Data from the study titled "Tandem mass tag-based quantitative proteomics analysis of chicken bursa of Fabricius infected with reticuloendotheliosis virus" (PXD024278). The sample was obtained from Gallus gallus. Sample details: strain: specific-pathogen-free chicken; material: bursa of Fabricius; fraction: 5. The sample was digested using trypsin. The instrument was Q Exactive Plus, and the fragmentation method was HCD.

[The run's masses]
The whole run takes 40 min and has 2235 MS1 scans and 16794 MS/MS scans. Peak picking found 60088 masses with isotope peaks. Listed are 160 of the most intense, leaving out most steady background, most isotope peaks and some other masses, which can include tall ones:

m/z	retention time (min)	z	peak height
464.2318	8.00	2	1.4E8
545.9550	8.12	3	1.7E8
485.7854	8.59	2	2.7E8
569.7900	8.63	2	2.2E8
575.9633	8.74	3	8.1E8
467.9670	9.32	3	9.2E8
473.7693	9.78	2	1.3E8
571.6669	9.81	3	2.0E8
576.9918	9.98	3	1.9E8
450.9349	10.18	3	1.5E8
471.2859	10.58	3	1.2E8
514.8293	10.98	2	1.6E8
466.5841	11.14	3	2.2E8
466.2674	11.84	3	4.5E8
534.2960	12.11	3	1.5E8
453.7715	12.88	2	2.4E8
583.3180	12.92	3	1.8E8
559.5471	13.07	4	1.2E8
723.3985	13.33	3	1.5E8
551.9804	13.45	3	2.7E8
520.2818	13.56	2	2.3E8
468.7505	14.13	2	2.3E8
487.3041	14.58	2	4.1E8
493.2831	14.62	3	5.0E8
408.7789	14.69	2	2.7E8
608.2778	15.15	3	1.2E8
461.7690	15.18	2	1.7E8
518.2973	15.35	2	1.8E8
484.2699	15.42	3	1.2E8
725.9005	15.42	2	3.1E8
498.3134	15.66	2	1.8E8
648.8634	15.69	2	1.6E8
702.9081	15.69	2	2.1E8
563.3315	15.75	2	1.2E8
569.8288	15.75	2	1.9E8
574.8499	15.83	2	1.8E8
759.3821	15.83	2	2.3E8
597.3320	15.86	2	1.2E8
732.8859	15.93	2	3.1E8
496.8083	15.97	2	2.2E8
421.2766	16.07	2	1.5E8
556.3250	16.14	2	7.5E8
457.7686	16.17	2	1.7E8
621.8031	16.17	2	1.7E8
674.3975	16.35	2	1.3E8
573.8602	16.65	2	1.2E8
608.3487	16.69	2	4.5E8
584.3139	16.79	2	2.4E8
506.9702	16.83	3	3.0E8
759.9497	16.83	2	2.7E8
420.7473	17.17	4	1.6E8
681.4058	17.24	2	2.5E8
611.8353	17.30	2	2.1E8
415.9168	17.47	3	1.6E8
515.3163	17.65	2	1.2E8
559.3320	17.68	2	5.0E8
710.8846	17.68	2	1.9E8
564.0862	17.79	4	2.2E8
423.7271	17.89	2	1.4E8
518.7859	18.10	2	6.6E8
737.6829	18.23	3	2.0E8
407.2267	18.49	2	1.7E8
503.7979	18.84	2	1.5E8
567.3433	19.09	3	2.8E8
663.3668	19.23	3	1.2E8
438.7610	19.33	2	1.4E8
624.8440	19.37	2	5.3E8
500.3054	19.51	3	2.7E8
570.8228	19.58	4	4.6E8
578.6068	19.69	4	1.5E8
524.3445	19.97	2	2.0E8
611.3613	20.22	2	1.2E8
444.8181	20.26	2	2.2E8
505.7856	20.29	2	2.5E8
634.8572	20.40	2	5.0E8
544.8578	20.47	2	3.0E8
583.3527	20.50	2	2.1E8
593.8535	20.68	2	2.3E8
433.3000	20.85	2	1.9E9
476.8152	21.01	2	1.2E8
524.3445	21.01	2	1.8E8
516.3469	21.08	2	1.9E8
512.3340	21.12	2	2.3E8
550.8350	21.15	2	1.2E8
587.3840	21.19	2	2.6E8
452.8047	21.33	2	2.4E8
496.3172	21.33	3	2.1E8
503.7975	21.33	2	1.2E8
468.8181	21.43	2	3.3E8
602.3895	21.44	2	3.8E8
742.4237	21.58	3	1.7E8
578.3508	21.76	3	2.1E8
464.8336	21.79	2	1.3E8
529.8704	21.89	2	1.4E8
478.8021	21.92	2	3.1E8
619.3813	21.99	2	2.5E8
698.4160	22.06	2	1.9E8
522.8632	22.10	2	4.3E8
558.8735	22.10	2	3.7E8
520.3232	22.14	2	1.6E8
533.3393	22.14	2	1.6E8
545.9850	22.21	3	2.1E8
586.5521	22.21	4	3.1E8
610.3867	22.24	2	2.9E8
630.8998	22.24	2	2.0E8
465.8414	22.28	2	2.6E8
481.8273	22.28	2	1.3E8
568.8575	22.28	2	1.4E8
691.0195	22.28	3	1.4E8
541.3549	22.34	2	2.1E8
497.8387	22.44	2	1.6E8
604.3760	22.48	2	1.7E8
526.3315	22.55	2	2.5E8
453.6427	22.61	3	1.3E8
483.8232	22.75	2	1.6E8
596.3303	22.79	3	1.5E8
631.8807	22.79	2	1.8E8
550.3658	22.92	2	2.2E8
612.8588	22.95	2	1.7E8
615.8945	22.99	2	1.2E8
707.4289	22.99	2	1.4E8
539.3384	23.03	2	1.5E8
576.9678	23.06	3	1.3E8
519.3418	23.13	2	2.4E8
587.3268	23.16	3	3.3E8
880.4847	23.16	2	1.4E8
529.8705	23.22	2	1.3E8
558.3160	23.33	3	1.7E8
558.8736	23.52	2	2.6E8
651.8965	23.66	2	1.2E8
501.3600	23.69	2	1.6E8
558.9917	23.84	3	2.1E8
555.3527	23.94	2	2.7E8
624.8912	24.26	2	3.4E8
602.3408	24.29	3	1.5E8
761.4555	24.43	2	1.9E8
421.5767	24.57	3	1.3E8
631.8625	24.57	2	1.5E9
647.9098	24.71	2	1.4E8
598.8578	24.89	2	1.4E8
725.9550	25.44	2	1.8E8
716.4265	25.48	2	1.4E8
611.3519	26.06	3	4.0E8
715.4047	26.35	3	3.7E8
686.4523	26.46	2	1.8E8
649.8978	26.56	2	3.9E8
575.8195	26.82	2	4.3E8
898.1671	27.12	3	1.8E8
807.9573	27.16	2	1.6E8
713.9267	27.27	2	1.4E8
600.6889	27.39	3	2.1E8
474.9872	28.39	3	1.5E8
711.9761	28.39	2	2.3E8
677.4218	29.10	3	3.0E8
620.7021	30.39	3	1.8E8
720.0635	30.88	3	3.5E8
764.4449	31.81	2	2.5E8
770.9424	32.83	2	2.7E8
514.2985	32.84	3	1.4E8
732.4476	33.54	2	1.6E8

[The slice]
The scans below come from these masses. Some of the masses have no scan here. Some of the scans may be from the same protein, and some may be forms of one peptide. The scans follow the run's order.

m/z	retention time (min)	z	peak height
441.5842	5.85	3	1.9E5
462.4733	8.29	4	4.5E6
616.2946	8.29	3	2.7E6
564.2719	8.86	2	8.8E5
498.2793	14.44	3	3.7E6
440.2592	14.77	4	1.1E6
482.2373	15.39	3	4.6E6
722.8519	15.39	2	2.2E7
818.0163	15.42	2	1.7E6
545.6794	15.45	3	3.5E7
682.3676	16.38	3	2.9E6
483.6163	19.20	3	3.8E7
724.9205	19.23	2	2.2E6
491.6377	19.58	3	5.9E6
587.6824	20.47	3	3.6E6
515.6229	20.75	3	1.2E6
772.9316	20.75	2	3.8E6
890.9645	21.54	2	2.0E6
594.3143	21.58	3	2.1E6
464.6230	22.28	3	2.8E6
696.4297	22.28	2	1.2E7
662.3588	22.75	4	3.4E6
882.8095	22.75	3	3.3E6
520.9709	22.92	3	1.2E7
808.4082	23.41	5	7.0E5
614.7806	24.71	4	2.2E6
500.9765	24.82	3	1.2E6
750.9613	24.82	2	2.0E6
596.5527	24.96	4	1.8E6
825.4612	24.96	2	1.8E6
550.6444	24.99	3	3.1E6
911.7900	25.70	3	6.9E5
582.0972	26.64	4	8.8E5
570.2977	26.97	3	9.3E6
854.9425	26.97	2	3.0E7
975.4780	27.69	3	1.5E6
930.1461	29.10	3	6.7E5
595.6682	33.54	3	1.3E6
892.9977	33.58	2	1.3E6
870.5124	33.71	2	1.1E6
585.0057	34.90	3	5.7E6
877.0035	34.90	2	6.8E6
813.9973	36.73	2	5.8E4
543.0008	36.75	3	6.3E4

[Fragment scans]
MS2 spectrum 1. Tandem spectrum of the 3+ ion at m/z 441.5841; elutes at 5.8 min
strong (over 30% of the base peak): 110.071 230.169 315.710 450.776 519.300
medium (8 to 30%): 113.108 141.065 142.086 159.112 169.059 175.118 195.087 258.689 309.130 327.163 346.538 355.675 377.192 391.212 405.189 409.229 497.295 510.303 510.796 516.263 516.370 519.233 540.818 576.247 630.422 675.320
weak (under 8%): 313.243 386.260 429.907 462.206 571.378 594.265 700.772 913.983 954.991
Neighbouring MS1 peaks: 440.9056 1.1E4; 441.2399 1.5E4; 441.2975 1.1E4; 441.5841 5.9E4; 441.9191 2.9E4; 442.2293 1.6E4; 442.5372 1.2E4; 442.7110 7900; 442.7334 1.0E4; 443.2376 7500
Candidate: none found

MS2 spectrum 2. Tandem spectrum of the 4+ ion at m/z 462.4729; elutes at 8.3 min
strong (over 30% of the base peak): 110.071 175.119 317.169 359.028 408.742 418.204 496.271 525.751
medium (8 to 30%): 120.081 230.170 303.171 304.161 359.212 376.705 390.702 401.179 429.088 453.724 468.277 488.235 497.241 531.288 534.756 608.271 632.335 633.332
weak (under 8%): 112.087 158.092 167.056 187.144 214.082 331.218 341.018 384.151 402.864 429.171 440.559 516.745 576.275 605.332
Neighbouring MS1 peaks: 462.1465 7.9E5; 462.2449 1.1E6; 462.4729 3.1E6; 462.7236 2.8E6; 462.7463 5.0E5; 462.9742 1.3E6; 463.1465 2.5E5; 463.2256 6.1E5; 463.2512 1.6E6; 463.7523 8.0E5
Candidate: [TMT6plex]-EHHFGSSGM[Oxidation]TLNER [confident, 99%]
Fragment matches:
immonium H 110.071
immonium R-NH3 112.087
immonium F 120.081
y1-NH3 158.092
y1 175.119
tag ion 230.170
y2 304.161
b3 2+ 317.169
a1 331.218
b1 359.212
b4 2+ 390.702
y3-NH3 401.179
y3 418.204
b6-H2O 2+ 453.724
a2 468.277
b2 496.271
b7-H2O 2+ 497.241
b8-H2O 2+ 525.751
y4 531.288
b8 2+ 534.756
a3 605.332
b9 2+ 608.271
y5 632.335
b3 633.332

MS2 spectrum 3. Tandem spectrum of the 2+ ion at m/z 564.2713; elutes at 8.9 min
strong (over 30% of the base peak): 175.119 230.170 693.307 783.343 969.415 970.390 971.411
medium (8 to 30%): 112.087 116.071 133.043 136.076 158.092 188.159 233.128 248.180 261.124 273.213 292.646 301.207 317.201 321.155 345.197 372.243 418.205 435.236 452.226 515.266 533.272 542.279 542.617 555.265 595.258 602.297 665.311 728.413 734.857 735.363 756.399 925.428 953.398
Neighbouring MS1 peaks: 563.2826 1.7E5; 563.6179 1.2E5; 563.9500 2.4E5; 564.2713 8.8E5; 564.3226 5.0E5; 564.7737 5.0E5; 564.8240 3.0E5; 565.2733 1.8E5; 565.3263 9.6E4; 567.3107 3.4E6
Candidate: [TMT6plex]-DTSC[Carbamidomethyl]PYR [probable, 95%]
Fragment matches:
immonium R-NH3 112.087
immonium C(cam) 133.043
immonium Y 136.076
y1-NH3 158.092
y1 175.119
tag ion 230.170
PY-CO internal 233.128
PY internal 261.124
a1 317.201
y2-NH3 321.155
b1 345.197
y3-NH3 418.205
y3 435.236
b3-H2O 515.266
b3 533.272
p-H2O 2+ 555.265
y4 595.258
a4 665.311
b4 693.307
y6 783.343

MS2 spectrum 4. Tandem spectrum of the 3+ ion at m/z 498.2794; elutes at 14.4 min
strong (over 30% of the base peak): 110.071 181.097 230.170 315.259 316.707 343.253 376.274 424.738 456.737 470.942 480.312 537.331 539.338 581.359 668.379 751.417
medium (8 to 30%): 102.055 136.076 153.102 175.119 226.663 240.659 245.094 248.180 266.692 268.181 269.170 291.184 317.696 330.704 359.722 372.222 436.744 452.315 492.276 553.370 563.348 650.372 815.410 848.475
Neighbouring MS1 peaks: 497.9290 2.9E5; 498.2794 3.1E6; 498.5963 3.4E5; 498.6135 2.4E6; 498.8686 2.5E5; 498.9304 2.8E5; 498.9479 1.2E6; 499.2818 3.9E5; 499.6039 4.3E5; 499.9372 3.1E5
Candidate: [TMT6plex]-IHTPM[Oxidation]EYK[TMT6plex] [confident, 99%]
Fragment matches:
immonium E 102.055
immonium H 110.071
immonium Y 136.076
tag ion 230.170
b2 2+ 240.659
PM[Oxidation] internal 245.094
b3 2+ 291.184
a1 315.259
b4-H2O 2+ 330.704
b1 343.253
y1 376.274
y5-CH4SO 2+ 424.738
a2 452.315
y5 2+ 456.737
b2 480.312
p-H2O 3+ 492.276
y2 539.338
a3 553.370
b3-H2O 563.348
b3 581.359
y3-H2O 650.372
y3 668.379
y4-CH4SO 751.417
y4 815.410
y5-CH4SO 848.475

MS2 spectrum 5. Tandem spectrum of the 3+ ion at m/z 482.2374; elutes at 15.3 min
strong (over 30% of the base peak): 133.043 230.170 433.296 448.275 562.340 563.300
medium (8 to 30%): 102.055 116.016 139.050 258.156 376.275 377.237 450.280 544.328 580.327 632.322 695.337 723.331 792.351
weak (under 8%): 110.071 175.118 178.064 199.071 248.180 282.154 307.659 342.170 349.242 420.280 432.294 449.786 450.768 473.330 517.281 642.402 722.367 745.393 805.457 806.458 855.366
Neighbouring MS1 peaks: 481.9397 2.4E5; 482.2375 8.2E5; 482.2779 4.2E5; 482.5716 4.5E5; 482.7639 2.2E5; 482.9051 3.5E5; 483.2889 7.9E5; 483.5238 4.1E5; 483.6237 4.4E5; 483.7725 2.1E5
Candidate: [TMT6plex]-FADC[Carbamidomethyl]C[Carbamidomethyl]EGK[TMT6plex] [confident, 99%]
Fragment matches:
immonium E 102.055
immonium C(cam) 133.043
tag ion 230.170
a1 349.242
y1 376.275
b1 377.237
a2 420.280
y2 433.296
b2 448.275
y3-H2O 544.328
y3 562.340
b3 563.300
a4 695.337
y4 722.367
b4 723.331

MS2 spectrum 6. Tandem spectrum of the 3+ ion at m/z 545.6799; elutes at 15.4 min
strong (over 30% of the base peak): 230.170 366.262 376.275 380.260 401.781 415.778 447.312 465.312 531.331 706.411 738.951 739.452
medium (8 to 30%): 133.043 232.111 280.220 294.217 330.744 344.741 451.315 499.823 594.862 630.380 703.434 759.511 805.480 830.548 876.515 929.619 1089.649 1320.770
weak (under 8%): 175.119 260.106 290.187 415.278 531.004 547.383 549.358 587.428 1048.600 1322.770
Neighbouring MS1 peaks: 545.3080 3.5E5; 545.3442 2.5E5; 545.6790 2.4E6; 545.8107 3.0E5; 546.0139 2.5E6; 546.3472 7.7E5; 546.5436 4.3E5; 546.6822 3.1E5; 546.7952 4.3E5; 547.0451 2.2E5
Candidate: [TMT6plex]-K[TMT6plex]TAAVC[Carbamidomethyl]VAK[TMT6plex] [confident, 99%]
Fragment matches:
immonium C(cam) 133.043
tag ion 230.170
VC[Carbamidomethyl]-CO internal 232.111
VC[Carbamidomethyl] internal 260.106
b1 2+ 294.217
b2 2+ 344.741
y1 376.275
b3 2+ 380.260
b4 2+ 415.778
y2 447.312
b5 2+ 465.312
b1 587.428
b7 2+ 594.862
b8 2+ 630.380
y4 706.411
b3 759.511
y5 805.480
b4 830.548
y6 876.515
b5 929.619
y8 1048.600
b6 1089.649

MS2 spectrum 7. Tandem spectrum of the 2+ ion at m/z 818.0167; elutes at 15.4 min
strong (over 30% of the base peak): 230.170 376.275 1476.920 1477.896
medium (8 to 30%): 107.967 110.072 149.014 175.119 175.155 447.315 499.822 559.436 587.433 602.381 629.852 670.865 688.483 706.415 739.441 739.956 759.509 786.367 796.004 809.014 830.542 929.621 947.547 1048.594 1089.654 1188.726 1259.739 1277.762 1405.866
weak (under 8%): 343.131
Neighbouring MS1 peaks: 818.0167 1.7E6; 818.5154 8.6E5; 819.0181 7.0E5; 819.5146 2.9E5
The same neutral mass as scan 6, in a different charge state and at about the same time. Recurring here: that scan's b3, b4, b5, b6, y1, y2, y4 and y8.
Candidate: [TMT6plex]-K[TMT6plex]TAAVC[Carbamidomethyl]VAK[TMT6plex] [confident, 99%]
Fragment matches:
tag ion 230.170
y1 376.275
y2 447.315
a1 559.436
b1 587.433
b2 688.483
y4 706.415
b3 759.509
p-H2O 2+ 809.014
b4 830.542
b5 929.621
y7 947.547
y8 1048.594
b6 1089.654
b7 1188.726
b8 1259.739

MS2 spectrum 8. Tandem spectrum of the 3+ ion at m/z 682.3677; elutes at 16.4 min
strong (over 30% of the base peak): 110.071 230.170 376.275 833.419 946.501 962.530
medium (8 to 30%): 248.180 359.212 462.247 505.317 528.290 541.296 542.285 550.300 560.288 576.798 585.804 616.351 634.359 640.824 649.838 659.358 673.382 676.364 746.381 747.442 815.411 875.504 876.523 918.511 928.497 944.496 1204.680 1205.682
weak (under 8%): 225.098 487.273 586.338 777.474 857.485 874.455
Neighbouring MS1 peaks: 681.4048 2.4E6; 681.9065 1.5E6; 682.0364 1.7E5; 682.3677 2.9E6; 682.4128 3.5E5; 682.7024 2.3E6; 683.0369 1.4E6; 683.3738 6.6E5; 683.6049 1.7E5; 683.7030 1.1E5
Candidate: [TMT6plex]-NSEVSSLHSQLEEK[TMT6plex] [confident, 99%]
Fragment matches:
immonium H 110.071
HS internal 225.098
tag ion 230.170
y1 376.275
y2 505.317
y7-H2O 2+ 541.296
b8 2+ 542.285
y7 2+ 550.300
b3 560.288
b9-H2O 2+ 576.798
b9 2+ 585.804
y3-H2O 616.351
y3 634.359
b10-H2O 2+ 640.824
b10 2+ 649.838
b4 659.358
p-H2O 3+ 676.364
b5 746.381
y4 747.442
b6-H2O 815.411
b6 833.419
y5-H2O 857.485
y5 875.504
a7 918.511
b7-H2O 928.497
b7 946.501
y6 962.530

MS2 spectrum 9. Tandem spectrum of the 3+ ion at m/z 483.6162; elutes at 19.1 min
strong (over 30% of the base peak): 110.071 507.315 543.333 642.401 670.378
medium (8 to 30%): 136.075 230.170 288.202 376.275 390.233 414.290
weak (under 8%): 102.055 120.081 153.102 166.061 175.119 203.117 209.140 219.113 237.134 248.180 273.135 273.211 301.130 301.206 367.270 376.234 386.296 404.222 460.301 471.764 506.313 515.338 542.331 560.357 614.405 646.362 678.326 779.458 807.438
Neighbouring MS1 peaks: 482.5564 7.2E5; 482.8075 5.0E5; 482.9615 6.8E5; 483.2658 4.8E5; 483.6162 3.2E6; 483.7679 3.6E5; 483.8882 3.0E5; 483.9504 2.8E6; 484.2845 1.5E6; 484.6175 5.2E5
Candidate: [TMT6plex]-ALEVHYMK[TMT6plex] [confident, 99%]
Fragment matches:
immonium E 102.055
immonium H 110.071
immonium Y 136.075
VH-CO internal 209.140
tag ion 230.170
VH internal 237.134
HY-CO internal 273.135
a1 273.211
HY internal 301.130
b1 301.206
y1 376.275
a2 386.296
b5 2+ 390.233
y4 2+ 404.222
b2 414.290
b6 2+ 471.764
y2 507.315
a3 515.338
b3 543.333
a4 614.405
b4 642.401
y3 670.378
b5 779.458
y4 807.438

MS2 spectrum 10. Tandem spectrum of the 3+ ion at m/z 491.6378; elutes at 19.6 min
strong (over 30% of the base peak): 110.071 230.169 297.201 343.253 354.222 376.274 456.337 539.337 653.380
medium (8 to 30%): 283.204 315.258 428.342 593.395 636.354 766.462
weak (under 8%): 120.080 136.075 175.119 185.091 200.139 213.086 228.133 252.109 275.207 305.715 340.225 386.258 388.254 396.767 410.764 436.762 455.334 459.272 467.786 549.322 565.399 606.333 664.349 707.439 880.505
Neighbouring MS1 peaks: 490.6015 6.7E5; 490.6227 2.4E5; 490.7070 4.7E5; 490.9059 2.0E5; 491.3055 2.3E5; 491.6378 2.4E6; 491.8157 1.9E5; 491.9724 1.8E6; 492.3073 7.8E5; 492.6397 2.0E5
Candidate: [TMT6plex]-LIHNLNYK[TMT6plex] [confident, 99%]
Fragment matches:
immonium H 110.071
immonium Y 136.075
NL-CO internal 200.139
NL internal 228.133
tag ion 230.169
HN internal 252.109
b3 2+ 297.201
a1 315.258
b1 343.253
b4 2+ 354.222
y1 376.274
b5 2+ 410.764
a2 428.342
b2 456.337
b6-NH3 2+ 459.272
b6 2+ 467.786
y2 539.337
b7 2+ 549.322
a3 565.399
b3 593.395
y3-NH3 636.354
y3 653.380
b4 707.439
y4 766.462
y5 880.505

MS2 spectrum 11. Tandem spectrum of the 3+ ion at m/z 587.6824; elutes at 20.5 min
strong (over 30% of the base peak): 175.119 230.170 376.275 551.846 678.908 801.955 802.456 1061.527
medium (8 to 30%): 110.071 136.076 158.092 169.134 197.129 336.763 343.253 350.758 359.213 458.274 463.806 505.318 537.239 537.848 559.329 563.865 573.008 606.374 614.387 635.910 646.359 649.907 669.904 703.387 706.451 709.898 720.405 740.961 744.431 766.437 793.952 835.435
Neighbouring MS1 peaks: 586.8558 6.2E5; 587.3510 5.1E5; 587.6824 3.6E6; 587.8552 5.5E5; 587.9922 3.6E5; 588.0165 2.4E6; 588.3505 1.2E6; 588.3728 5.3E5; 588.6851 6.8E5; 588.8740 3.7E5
Candidate: [TMT6plex]-LK[TMT6plex]PEVTTEMVR [confident, 99%]
Fragment matches:
y1-NH3 158.092
y1 175.119
tag ion 230.170
b1 343.253
b2 2+ 350.758
b4 2+ 463.806
b6 2+ 563.865
b7 2+ 614.387
b8-H2O 2+ 669.904
b8 2+ 678.908
y10 2+ 709.898
b9 2+ 744.431
y7 835.435
y9 1061.527

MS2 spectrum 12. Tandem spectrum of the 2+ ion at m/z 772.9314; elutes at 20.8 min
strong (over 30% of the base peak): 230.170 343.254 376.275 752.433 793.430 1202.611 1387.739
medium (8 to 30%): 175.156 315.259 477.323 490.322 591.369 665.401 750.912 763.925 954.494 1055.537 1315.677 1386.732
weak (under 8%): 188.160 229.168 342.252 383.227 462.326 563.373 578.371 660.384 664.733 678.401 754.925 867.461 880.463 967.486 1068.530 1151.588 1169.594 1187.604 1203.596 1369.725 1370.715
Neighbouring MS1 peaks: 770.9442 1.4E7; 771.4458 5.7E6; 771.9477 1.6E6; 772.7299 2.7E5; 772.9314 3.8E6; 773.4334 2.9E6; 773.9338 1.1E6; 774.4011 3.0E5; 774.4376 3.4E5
Candidate: [TMT6plex]-LFTSDSSTTK[TMT6plex] [confident, 99%]
Fragment matches:
tag ion 230.170
a1 315.259
b1 343.254
y1 376.275
a2 462.326
y2 477.323
b2 490.322
a3 563.373
y3 578.371
b3 591.369
b4-H2O 660.384
y4 665.401
b4 678.401
y5 752.433
p-H2O 2+ 763.925
b5 793.430
y6 867.461
b6 880.463
y7 954.494
b7 967.486
y8 1055.537
b8 1068.530
b9 1169.594
y9 1202.611

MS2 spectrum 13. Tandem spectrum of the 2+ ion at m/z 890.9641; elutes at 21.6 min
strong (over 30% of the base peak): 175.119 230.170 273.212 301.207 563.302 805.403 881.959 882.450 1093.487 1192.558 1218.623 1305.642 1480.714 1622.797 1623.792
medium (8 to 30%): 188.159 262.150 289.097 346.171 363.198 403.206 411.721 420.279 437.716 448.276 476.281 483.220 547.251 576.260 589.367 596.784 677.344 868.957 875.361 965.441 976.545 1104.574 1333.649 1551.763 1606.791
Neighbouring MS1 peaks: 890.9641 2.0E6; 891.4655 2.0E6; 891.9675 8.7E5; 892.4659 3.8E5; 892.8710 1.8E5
Candidate: [TMT6plex]-AFDNQC[Carbamidomethyl]QVLITSR [confident, 99%]
Fragment matches:
y1 175.119
tag ion 230.170
y2 262.150
a1 273.212
QC[Carbamidomethyl] internal 289.097
b1 301.207
y3-NH3 346.171
y3 363.198
a2 420.279
b2 448.276
y4 476.281
b3 563.302
y5 589.367
b4 677.344
b5 805.403
p-H2O 2+ 881.959
p-NH3 2+ 882.450
b6 965.441
b7 1093.487
y9 1104.574
b8 1192.558
y10 1218.623
b9 1305.642
y11 1333.649
y12 1480.714
b12 1606.791

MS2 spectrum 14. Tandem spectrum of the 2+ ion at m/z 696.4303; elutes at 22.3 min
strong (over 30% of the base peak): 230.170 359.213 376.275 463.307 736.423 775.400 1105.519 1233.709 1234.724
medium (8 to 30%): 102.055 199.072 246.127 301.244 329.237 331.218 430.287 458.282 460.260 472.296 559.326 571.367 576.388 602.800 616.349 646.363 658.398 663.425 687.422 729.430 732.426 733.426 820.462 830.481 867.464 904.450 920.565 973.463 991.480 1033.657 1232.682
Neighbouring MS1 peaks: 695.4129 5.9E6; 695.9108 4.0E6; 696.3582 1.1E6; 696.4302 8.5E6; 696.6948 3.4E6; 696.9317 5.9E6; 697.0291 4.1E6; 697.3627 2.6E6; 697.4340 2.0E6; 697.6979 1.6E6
Candidate: [TMT6plex]-EIGSLTVSK[TMT6plex] [confident, 98%]
Fragment matches:
immonium E 102.055
tag ion 230.170
a1 331.218
b1 359.213
y1 376.275
y2 463.307
b2 472.296
b4 616.349
y4 663.425
p-H2O 2+ 687.422
b5 729.430
b6 830.481
y7 920.565

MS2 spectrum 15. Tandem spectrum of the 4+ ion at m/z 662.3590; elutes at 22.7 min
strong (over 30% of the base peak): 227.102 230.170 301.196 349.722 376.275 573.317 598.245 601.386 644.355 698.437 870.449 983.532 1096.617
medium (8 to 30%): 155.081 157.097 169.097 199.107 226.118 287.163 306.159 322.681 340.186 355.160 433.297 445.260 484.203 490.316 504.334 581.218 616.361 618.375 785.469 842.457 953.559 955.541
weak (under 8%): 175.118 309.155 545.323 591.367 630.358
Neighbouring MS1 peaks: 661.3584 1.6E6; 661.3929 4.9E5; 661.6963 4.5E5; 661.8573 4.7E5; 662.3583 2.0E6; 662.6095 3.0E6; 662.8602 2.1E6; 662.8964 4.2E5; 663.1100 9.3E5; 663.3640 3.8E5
Candidate: [TMT6plex]-SQQAPEILPGAEENPASPPQK[TMT6plex] [confident, 99%]
Fragment matches:
PG internal 155.081
AP internal 169.097
PE-CO internal 199.107
PQ internal 226.118
PE internal 227.102
tag ion 230.170
y3 2+ 301.196
PEI internal 340.186
y4 2+ 349.722
PGAE internal 355.160
y1 376.275
b2 445.260
PGAEE internal 484.203
y2 504.334
a3 545.323
b3 573.317
PGAEEN internal 598.245
y3 601.386
a4 616.361
b4 644.355
y4 698.437
y5 785.469
a6 842.457
b6 870.449
y7 953.559
a7 955.541
b7 983.532
b8 1096.617

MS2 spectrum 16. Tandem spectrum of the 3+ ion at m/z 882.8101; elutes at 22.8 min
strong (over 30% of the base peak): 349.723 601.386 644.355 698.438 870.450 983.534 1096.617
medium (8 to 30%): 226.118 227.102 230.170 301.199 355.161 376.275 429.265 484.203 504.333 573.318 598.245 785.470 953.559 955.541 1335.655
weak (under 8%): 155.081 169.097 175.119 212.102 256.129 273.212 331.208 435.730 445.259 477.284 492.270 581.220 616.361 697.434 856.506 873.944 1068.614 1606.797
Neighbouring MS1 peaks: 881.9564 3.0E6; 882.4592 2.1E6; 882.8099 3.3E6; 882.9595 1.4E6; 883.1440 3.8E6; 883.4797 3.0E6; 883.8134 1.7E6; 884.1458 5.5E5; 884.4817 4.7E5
Same neutral mass as scan 15, at another charge and at about the same time. Shared peaks include that scan's y1, y2, y3, y3 2+, y4, y4 2+, y5 and y7.
Candidate: [TMT6plex]-SQQAPEILPGAEENPASPPQK[TMT6plex] [confident, 99%]
Fragment matches:
PG internal 155.081
AP internal 169.097
NP internal 212.102
PQ internal 226.118
PE internal 227.102
tag ion 230.170
PAS internal 256.129
y3 2+ 301.199
y4 2+ 349.723
PGAE internal 355.161
y1 376.275
b2 445.259
y7 2+ 477.284
PGAEE internal 484.203
y2 504.333
b3 573.318
PGAEEN internal 598.245
y3 601.386
a4 616.361
b4 644.355
y4 698.438
y5 785.470
y6 856.506
b6 870.450
y7 953.559
a7 955.541
b7 983.534
b8 1096.617

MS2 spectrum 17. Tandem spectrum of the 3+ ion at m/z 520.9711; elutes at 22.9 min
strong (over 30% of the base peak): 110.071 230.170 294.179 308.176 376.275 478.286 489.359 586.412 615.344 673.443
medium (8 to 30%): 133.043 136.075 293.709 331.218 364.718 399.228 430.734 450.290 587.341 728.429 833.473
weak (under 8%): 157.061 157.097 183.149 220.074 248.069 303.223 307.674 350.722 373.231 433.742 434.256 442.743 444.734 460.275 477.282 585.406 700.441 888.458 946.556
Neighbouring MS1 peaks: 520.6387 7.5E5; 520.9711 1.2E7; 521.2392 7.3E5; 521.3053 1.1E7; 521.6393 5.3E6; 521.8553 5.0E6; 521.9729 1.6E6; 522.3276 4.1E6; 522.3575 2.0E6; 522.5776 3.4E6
Candidate: [TMT6plex]-TFHLC[Carbamidomethyl]SPLK[TMT6plex] [confident, 99%]
Fragment matches:
immonium H 110.071
immonium C(cam) 133.043
C[Carbamidomethyl]S-CO internal 220.074
tag ion 230.170
C[Carbamidomethyl]S internal 248.069
y3 2+ 293.709
a1 303.223
b3 2+ 308.176
b1 331.218
b4 2+ 364.718
y1 376.275
b5 2+ 444.734
a2 450.290
b2-H2O 460.275
b2 478.286
y2 489.359
y3 586.412
b3 615.344
y4 673.443
b4 728.429
y5 833.473
b5 888.458
y6 946.556

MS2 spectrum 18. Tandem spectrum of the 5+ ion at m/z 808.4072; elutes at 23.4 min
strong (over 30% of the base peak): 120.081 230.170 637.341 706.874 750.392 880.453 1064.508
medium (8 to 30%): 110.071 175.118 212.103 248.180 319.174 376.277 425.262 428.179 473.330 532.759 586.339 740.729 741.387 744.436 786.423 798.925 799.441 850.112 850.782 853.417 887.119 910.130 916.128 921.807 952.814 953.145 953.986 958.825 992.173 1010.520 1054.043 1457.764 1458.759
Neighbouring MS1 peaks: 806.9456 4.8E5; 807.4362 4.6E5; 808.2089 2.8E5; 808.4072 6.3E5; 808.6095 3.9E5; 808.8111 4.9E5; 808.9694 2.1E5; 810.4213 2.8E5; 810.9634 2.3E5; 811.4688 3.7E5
Candidate: [TMT6plex]-YLQQNRPPADSPYFLSLSSHQSQVPNTDPDLHR isolated at M+1 [probable, 85%] or something else [unlikely, 15%]
Fragment matches:
immonium H 110.071
immonium F 120.081
y1 175.118
PN internal 212.103
tag ion 230.170
y5 2+ 319.174
y3 425.262
PNTD internal 428.179
y9 2+ 532.759
y5 637.341
b10 2+ 706.874
b11-H2O 2+ 741.387
b11 2+ 750.392
b12 2+ 798.925
y7 853.417
b13 2+ 880.453
b21 3+ 887.119
b22 3+ 916.128
b14 2+ 953.986
b23 3+ 958.825
b15 2+ 1010.520
b16 2+ 1054.043
y9 1064.508

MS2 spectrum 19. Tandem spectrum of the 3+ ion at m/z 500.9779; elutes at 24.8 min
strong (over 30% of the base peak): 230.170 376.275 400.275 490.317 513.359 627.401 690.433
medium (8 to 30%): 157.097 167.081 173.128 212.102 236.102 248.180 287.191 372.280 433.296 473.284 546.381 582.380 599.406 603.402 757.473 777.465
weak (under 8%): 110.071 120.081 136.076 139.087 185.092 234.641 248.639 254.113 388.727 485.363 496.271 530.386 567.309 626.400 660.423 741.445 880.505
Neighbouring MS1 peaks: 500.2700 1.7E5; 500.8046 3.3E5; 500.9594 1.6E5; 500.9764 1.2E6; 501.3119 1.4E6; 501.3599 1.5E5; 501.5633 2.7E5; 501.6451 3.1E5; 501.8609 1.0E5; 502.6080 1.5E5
Candidate: [TMT6plex]-GLLNPSSLNK[TMT6plex] [confident, 99%]
Fragment matches:
PS-CO internal 157.097
PS-H2O internal 167.081
PS internal 185.092
NP internal 212.102
tag ion 230.170
b1 287.191
a2 372.280
y1 376.275
b2 400.275
a3 485.363
y2 490.317
b3 513.359
a4 599.406
y3 603.402
b4 627.401
y4 690.433
y5 777.465
b7-H2O 880.505

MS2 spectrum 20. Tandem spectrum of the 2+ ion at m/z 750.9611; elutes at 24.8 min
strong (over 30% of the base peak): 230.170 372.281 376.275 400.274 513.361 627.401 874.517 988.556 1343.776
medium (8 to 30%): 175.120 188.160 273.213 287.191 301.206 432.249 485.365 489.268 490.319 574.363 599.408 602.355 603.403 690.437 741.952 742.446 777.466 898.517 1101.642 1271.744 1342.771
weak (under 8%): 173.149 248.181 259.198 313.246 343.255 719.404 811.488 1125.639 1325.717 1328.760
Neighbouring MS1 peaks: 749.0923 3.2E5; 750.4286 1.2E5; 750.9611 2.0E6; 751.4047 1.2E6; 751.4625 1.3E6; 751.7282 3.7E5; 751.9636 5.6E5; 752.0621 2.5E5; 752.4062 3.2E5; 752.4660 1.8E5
Same neutral mass as scan 19, at another charge and at about the same time. Recurring here: scan 19's b2, b3, b4, y1, y2, y3, y4 and y5.
Candidate: [TMT6plex]-GLLNPSSLNK[TMT6plex] [confident, 99%]
Fragment matches:
tag ion 230.170
a1 259.198
b1 287.191
a2 372.281
y1 376.275
b2 400.274
a3 485.365
y2 490.319
b3 513.361
a4 599.408
y3 603.403
b4 627.401
y4 690.437
p-H2O 2+ 741.952
p-NH3 2+ 742.446
y5 777.466
b6 811.488
y6 874.517
b7 898.517
y7 988.556
y8 1101.642
b9 1125.639

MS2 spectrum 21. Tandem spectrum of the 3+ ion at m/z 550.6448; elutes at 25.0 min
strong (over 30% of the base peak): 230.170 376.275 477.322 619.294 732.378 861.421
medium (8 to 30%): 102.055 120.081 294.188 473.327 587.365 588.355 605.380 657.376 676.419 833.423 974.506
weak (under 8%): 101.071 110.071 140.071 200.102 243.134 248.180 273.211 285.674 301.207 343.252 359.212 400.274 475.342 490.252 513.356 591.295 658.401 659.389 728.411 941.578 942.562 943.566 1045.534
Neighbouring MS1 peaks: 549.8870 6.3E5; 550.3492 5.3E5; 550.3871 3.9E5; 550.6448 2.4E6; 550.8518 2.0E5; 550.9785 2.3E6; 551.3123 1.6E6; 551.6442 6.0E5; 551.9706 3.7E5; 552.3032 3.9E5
Candidate: [TMT6plex]-EMELELAQTK[TMT6plex] [confident, 99%]
Fragment matches:
immonium Q 101.071
immonium E 102.055
AQ internal 200.102
tag ion 230.170
EL internal 243.134
y3-H2O 2+ 294.188
b1 359.212
y1 376.275
y2 477.322
b2 490.252
y3-H2O 587.365
y3-NH3 588.355
a3 591.295
y3 605.380
b3 619.294
y4-H2O 658.401
y4-NH3 659.389
y4 676.419
b4 732.378
a5 833.423
b5 861.421
b6 974.506
b7 1045.534

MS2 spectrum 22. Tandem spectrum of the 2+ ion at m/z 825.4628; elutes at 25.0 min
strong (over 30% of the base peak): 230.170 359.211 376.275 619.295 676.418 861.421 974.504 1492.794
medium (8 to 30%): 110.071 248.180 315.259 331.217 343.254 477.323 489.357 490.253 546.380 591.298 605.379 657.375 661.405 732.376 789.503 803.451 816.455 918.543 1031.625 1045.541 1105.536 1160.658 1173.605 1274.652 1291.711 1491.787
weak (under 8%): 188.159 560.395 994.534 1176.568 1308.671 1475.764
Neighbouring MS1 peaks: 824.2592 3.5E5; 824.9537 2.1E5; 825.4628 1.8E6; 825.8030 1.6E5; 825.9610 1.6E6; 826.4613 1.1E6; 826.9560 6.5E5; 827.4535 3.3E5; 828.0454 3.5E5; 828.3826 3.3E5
The same neutral mass as scan 21, in a different charge state and at about the same time. Shared peaks include that scan's b4, b5, b6, b7, y1, y2, y3 and y4.
Candidate: [TMT6plex]-EMELELAQTK[TMT6plex] [confident, 99%]
Fragment matches:
tag ion 230.170
a1 331.217
b1 359.211
y1 376.275
y2 477.323
b2 490.253
a3 591.298
y3 605.379
b3 619.295
y4 676.418
b4 732.376
y5 789.503
p-H2O 2+ 816.455
b5 861.421
y6 918.543
b6 974.504
y7 1031.625
b7 1045.541
b8 1173.605
b9 1274.652
y9 1291.711

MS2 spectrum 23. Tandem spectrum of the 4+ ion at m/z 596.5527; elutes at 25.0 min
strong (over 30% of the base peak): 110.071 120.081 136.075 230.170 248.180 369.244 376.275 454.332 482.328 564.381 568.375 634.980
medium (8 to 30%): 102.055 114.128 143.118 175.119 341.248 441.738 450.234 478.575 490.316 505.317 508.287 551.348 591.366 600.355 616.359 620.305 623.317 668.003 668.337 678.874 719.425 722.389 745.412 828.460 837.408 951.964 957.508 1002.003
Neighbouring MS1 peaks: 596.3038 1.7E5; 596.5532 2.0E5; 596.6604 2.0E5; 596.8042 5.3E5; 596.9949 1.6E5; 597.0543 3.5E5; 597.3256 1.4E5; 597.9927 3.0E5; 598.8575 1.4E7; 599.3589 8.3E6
Candidate: [TMT6plex]-LC[Carbamidomethyl]IEHVEEHGLDVDGLYR [confident, 99%]
Fragment matches:
immonium E 102.055
immonium H 110.071
immonium Y 136.075
y1 175.119
tag ion 230.170
b5 2+ 441.738
b10 3+ 478.575
y4 508.287
b3 616.359
b8 2+ 620.305
y5 623.317
y6 722.389
b4 745.412
y7 837.408

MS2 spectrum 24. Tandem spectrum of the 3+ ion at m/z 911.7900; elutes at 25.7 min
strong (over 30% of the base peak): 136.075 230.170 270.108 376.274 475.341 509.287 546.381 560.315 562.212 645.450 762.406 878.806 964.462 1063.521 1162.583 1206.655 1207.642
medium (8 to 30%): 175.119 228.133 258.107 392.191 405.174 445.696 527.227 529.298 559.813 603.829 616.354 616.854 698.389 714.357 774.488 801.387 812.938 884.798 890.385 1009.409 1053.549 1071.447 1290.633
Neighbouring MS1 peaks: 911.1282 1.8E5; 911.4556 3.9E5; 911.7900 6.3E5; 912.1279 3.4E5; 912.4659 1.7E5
Candidate: [TMT6plex]-K[TMT6plex]NNSDTLYEVVC[Carbamidomethyl]LESESER isolated at M+3 [likely, 75%] or something else [unlikely, 25%]
Fragment matches:
immonium Y 136.075
y1 175.119
tag ion 230.170
b5 2+ 509.287
b6 2+ 559.813
b6 2+ 13C 560.315
b7 2+ 616.354
b7 2+ 13C 616.854
b9 2+ 762.406
b14-H2O 2+ 1053.549

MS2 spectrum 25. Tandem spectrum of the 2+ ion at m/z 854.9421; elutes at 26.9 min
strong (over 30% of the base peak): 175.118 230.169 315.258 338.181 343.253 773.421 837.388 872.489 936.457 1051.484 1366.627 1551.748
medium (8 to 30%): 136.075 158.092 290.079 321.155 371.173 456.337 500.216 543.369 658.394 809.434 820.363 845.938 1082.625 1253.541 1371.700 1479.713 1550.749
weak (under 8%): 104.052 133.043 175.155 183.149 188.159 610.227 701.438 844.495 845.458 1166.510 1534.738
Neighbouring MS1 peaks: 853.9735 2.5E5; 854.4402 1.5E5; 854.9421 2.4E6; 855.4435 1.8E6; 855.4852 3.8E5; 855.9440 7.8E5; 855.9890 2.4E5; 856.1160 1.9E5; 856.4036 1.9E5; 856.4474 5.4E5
Candidate: [TMT6plex]-ILSDDVPIC[Carbamidomethyl]EYR [confident, 99%]
Fragment matches:
immonium C(cam) 133.043
immonium Y 136.075
y1-NH3 158.092
y1 175.118
tag ion 230.169
C[Carbamidomethyl]E internal 290.079
a1 315.258
y2-NH3 321.155
y2 338.181
b1 343.253
PIC[Carbamidomethyl] internal 371.173
b2 456.337
PIC[Carbamidomethyl]E internal 500.216
b3 543.369
y4-NH3 610.227
b4 658.394
b5 773.421
y6-NH3 820.363
y6 837.388
a6 844.495
p-H2O 2+ 845.938
b6 872.489
y7 936.457
y8 1051.484
b8 1082.625
y9 1166.510
y10 1253.541
y11 1366.627
b10 1371.700

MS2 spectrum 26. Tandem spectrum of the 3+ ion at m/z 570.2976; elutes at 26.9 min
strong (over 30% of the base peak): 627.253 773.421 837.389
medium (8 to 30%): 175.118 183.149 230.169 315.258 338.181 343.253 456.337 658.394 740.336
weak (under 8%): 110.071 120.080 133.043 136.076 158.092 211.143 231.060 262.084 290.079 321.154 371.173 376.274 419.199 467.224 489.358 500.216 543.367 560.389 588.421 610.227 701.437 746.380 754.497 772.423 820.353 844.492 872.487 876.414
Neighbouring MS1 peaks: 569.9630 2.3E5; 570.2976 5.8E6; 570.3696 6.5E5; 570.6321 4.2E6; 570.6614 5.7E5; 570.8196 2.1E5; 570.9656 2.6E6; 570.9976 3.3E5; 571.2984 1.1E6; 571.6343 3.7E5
The same neutral mass as scan 25, in a different charge state and at about the same time. Shared peaks include that scan's b2, b3, b4, b5, b6, y1, y2 and y6.
Candidate: [TMT6plex]-ILSDDVPIC[Carbamidomethyl]EYR [confident, 99%]
Fragment matches:
immonium C(cam) 133.043
immonium Y 136.076
y1-NH3 158.092
y1 175.118
PI-CO internal 183.149
PI internal 211.143
tag ion 230.169
DD internal 231.060
C[Carbamidomethyl]E-CO internal 262.084
C[Carbamidomethyl]E internal 290.079
a1 315.258
y2-NH3 321.154
y2 338.181
b1 343.253
PIC[Carbamidomethyl] internal 371.173
y6 2+ 419.199
b2 456.337
y3 467.224
PIC[Carbamidomethyl]E internal 500.216
b3 543.367
y4-NH3 610.227
y4 627.253
b4 658.394
y5 740.336
b5 773.421
y6 837.389
a6 844.492
b6 872.487

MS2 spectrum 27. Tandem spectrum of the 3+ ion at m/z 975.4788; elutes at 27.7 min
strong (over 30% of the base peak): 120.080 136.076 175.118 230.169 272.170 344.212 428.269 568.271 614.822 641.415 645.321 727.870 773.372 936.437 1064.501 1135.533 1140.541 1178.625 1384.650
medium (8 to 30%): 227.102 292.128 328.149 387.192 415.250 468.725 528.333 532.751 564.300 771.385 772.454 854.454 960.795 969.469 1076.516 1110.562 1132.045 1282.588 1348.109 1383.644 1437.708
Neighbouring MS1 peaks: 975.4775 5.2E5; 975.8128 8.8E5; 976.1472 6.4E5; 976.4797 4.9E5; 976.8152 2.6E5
Candidate: [TMT6plex]-NWDQYQAFTSPETPLSLC[Carbamidomethyl]ERPR [confident, 99%]
Fragment matches:
immonium F 120.080
immonium Y 136.076
y1 175.118
PE internal 227.102
tag ion 230.169
y2 272.170
QY internal 292.128
PET internal 328.149
b1 344.212
y3 428.269
y9 2+ 564.300
y10 2+ 614.822
b3 645.321
y12 2+ 727.870
y13 2+ 771.385
b4 773.372
b5 936.437
p-H2O 3+ 969.469
b6 1064.501
y18 2+ 1076.516
y9-NH3 1110.562
y19-NH3 2+ 1132.045
b7 1135.533
y19 2+ 1140.541
b8 1282.588
b9 1383.644
y12-NH3 1437.708
Looks chimeric with: [TMT6plex]-GQILMPNIGYGSNK[TMT6plex], 2+, precursor 975.55. Ions: b2 415.250, b3 528.333, b4 641.415, b5 772.454, y6 854.454, y9 1178.625

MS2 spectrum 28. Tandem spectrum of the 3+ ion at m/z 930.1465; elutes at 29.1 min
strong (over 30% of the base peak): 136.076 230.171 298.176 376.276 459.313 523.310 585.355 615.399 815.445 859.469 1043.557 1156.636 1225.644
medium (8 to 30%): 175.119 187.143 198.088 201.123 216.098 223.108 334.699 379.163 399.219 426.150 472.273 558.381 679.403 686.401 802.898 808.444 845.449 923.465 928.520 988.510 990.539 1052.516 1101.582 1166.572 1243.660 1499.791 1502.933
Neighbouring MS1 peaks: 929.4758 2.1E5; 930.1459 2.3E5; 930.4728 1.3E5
Candidate: [TMT6plex]-QNLTELDLSYNTLEDEGVM[Oxidation]K[TMT6plex] isolated at M+2 [confident, 99%]
Fragment matches:
immonium Y 136.076
NT-H2O internal 198.088
LS internal 201.123
NT internal 216.098
tag ion 230.171
y1 376.276
YNT internal 379.163
y2-CH4SO 459.313
b2 472.273
y2 523.310
y3-CH4SO 558.381
b3 585.355
y4-CH4SO 615.399
y4 679.403
b4 686.401
y5 808.444
b5 815.445
y6-CH4SO 859.469
y6 923.465
b6 928.520
y7-CH4SO 988.510
b7 1043.557
y7 1052.516
b8 1156.636
b9-H2O 1225.644
b9 1243.660

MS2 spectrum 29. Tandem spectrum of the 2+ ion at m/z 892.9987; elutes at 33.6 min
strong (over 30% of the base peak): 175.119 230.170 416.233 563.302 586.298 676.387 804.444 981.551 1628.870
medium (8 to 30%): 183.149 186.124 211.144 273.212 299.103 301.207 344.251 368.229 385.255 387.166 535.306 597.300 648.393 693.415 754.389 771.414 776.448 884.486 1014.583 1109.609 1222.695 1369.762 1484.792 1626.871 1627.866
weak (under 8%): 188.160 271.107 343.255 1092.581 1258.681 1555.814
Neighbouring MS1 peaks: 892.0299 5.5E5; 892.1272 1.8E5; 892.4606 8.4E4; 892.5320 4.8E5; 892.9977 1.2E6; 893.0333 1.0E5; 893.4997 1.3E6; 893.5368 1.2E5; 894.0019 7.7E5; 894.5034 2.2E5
Candidate: [TMT6plex]-ADFLQPLPAW[Dioxidation]PIR [probable, 90%]
Fragment matches:
y1 175.119
PL-CO internal 183.149
PL internal 211.144
tag ion 230.170
a1 273.212
b1 301.207
y3-NH3 368.229
y3 385.255
PAW[Dioxidation] internal 387.166
b2 416.233
a3 535.306
b3 563.302
y4-NH3 586.298
PLPAW[Dioxidation] internal 597.300
a4 648.393
b4 676.387
y6-NH3 754.389
y6 771.414
a5 776.448
b5 804.444
y8 981.551
b7 1014.583
y9-NH3 1092.581
y9 1109.609
y10 1222.695
y11 1369.762
y12 1484.792

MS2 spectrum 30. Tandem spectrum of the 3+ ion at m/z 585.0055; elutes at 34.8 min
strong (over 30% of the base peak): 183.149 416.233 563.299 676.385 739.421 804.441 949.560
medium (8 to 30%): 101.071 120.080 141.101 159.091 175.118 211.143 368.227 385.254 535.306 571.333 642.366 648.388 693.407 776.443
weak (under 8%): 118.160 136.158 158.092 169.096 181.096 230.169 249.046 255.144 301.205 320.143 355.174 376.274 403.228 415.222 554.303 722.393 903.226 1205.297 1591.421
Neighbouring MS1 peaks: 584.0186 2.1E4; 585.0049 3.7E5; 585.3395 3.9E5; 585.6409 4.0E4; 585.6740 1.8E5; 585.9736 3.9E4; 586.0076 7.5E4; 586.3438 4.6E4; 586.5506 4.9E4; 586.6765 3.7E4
Relative to scan 29, this peptide measures about 31.99 Da lighter. The peaks in common include scan 29's b1, b2, b3, b4, b5, y1 and y3. Shifted by that mass: that scan's y6 to 739.421, y8 to 949.560.
Candidate: [TMT6plex]-ADFLQPLPAWPIR [confident, 99%]
Fragment matches:
immonium Q 101.071
immonium F 120.080
PA-CO internal 141.101
y1-NH3 158.092
immonium W 159.091
PA internal 169.096
y1 175.118
PL-CO internal 183.149
PL internal 211.143
tag ion 230.169
b1 301.205
PAW internal 355.174
y3-NH3 368.227
y3 385.254
b2 416.233
a3 535.306
y4-NH3 554.303
b3 563.299
y4 571.333
y5 642.366
a4 648.388
b4 676.385
y6-NH3 722.393
y6 739.421
a5 776.443
b5 804.441
y8 949.560

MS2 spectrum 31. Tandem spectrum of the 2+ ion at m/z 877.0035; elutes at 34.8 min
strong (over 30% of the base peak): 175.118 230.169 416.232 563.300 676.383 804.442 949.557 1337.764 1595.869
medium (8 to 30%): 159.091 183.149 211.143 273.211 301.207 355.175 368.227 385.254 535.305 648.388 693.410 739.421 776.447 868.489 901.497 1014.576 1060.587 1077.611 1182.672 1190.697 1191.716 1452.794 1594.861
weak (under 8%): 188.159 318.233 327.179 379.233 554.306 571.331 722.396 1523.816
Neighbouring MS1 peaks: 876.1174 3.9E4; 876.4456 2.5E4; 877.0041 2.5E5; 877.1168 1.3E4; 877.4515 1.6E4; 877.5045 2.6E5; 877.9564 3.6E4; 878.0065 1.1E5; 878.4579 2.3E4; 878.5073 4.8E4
Same neutral mass as scan 30, at another charge and at about the same time. The peaks in common include scan 30's b3, b4, b5, y1, y3, y4, y6 and y8.
Candidate: [TMT6plex]-ADFLQPLPAWPIR [confident, 99%]
Fragment matches:
immonium W 159.091
y1 175.118
PL-CO internal 183.149
PL internal 211.143
tag ion 230.169
a1 273.211
b1 301.207
PAW internal 355.175
y3-NH3 368.227
PLPA internal 379.233
y3 385.254
b2 416.232
a3 535.305
y4-NH3 554.306
b3 563.300
y4 571.331
a4 648.388
b4 676.383
y6-NH3 722.396
y6 739.421
a5 776.447
b5 804.442
p-NH3 2+ 868.489
b6 901.497
y8 949.557
b7 1014.576
y9-NH3 1060.587
y9 1077.611
b9 1182.672
y10 1190.697
y11 1337.764
y12 1452.794

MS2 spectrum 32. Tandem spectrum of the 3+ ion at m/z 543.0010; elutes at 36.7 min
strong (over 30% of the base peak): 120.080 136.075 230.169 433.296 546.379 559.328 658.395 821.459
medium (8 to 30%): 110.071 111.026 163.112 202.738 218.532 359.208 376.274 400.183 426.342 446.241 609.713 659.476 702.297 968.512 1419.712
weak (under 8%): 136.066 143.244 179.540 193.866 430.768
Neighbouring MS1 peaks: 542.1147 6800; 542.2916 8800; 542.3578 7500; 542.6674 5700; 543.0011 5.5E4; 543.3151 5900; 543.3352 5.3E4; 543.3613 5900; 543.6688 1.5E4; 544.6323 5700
Candidate: [TMT6plex]-ESLVYFLIGK[TMT6plex] [confident, 99%]
Fragment matches:
immonium F 120.080
immonium Y 136.075
tag ion 230.169
b1 359.208
y1 376.274
y2 433.296
b2 446.241
y3 546.379
b3 559.328
b4 658.395
b5 821.459
b6 968.512

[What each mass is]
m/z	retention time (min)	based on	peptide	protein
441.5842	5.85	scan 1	unknown	-
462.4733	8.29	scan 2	[TMT6plex]-EHHFGSSGM[Oxidation]TLNER	THRAP3
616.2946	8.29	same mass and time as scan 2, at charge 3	[TMT6plex]-EHHFGSSGM[Oxidation]TLNER	THRAP3
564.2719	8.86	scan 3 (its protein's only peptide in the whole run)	[TMT6plex]-DTSC[Carbamidomethyl]PYR	KANSL1L (rests on one peptide)
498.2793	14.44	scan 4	[TMT6plex]-IHTPM[Oxidation]EYK[TMT6plex]	IDH3B
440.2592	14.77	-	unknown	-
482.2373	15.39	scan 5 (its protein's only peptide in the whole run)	[TMT6plex]-FADC[Carbamidomethyl]C[Carbamidomethyl]EGK[TMT6plex]	Vitamin D-binding protein (A0A8V0XCT6) (rests on one peptide)
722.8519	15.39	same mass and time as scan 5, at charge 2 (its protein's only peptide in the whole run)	[TMT6plex]-FADC[Carbamidomethyl]C[Carbamidomethyl]EGK[TMT6plex]	Vitamin D-binding protein (A0A8V0XCT6) (rests on one peptide)
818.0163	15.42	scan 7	[TMT6plex]-K[TMT6plex]TAAVC[Carbamidomethyl]VAK[TMT6plex]	AP2B1
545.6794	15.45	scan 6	[TMT6plex]-K[TMT6plex]TAAVC[Carbamidomethyl]VAK[TMT6plex]	AP2B1
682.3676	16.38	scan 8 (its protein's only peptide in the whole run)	[TMT6plex]-NSEVSSLHSQLEEK[TMT6plex]	CEP55 (rests on one peptide)
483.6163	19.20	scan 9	[TMT6plex]-ALEVHYMK[TMT6plex]	PRCP
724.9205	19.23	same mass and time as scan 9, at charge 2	[TMT6plex]-ALEVHYMK[TMT6plex]	PRCP
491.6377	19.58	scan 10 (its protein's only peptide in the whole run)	[TMT6plex]-LIHNLNYK[TMT6plex]	SGSH (rests on one peptide)
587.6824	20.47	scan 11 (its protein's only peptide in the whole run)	[TMT6plex]-LK[TMT6plex]PEVTTEMVR	INPP5B (rests on one peptide)
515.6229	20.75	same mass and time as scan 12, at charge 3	[TMT6plex]-LFTSDSSTTK[TMT6plex]	CDC27
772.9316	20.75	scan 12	[TMT6plex]-LFTSDSSTTK[TMT6plex]	CDC27
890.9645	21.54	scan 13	[TMT6plex]-AFDNQC[Carbamidomethyl]QVLITSR	APAF1
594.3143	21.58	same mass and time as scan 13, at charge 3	[TMT6plex]-AFDNQC[Carbamidomethyl]QVLITSR	APAF1
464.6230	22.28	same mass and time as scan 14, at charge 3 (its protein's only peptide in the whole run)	[TMT6plex]-EIGSLTVSK[TMT6plex]	ABI3 (rests on one peptide)
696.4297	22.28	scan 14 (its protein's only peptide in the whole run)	[TMT6plex]-EIGSLTVSK[TMT6plex]	ABI3 (rests on one peptide)
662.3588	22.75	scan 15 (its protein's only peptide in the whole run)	[TMT6plex]-SQQAPEILPGAEENPASPPQK[TMT6plex]	TRIM39.2 (rests on one peptide)
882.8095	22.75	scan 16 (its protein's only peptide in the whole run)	[TMT6plex]-SQQAPEILPGAEENPASPPQK[TMT6plex]	TRIM39.2 (rests on one peptide)
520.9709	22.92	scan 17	[TMT6plex]-TFHLC[Carbamidomethyl]SPLK[TMT6plex]	PRCP
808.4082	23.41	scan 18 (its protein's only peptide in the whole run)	[TMT6plex]-YLQQNRPPADSPYFLSLSSHQSQVPNTDPDLHR isolated at M+1	LRCH3 (rests on one peptide)
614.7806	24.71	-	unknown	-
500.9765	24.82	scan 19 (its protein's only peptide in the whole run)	[TMT6plex]-GLLNPSSLNK[TMT6plex]	ENDOD1 (rests on one peptide)
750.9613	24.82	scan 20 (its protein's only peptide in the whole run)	[TMT6plex]-GLLNPSSLNK[TMT6plex]	ENDOD1 (rests on one peptide)
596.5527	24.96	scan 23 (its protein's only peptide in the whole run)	[TMT6plex]-LC[Carbamidomethyl]IEHVEEHGLDVDGLYR	ARHGAP12 (rests on one peptide)
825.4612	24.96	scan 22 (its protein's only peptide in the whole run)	[TMT6plex]-EMELELAQTK[TMT6plex]	RABGAP1 (rests on one peptide)
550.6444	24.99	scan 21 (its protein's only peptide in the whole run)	[TMT6plex]-EMELELAQTK[TMT6plex]	RABGAP1 (rests on one peptide)
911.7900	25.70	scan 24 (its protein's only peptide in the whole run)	[TMT6plex]-K[TMT6plex]NNSDTLYEVVC[Carbamidomethyl]LESESER isolated at M+3 (uncertain)	RABGAP1, if the peptide is right (rests on one peptide)
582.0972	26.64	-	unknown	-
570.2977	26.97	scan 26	[TMT6plex]-ILSDDVPIC[Carbamidomethyl]EYR	RAD23A
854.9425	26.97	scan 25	[TMT6plex]-ILSDDVPIC[Carbamidomethyl]EYR	RAD23A
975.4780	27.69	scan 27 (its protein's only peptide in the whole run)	[TMT6plex]-NWDQYQAFTSPETPLSLC[Carbamidomethyl]ERPR	TRIM7.2 (rests on one peptide)
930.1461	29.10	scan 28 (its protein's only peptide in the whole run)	[TMT6plex]-QNLTELDLSYNTLEDEGVM[Oxidation]K[TMT6plex] isolated at M+2	RNH1 (rests on one peptide)
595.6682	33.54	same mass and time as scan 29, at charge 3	[TMT6plex]-ADFLQPLPAW[Dioxidation]PIR	PRCP
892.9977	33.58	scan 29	[TMT6plex]-ADFLQPLPAW[Dioxidation]PIR	PRCP
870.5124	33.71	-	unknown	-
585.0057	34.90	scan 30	[TMT6plex]-ADFLQPLPAWPIR	PRCP
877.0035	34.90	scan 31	[TMT6plex]-ADFLQPLPAWPIR	PRCP
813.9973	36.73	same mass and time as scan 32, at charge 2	[TMT6plex]-ESLVYFLIGK[TMT6plex]	CDC27
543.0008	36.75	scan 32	[TMT6plex]-ESLVYFLIGK[TMT6plex]	CDC27

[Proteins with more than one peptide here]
- Scans 9, 17, 29, 30 and 31: 3 peptides of Lysosomal Pro-X carboxypeptidase (PRCP, A0A1D5PVG8). These scans cover residues 250-258, 286-298 and 466-473 of its 483 residues.
- Scans 12 and 32: 2 peptides of Cell division cycle protein 27 homolog (CDC27, A0A8V1A7I1). These scans cover residues 383-392 and 738-747 of its 834 residues.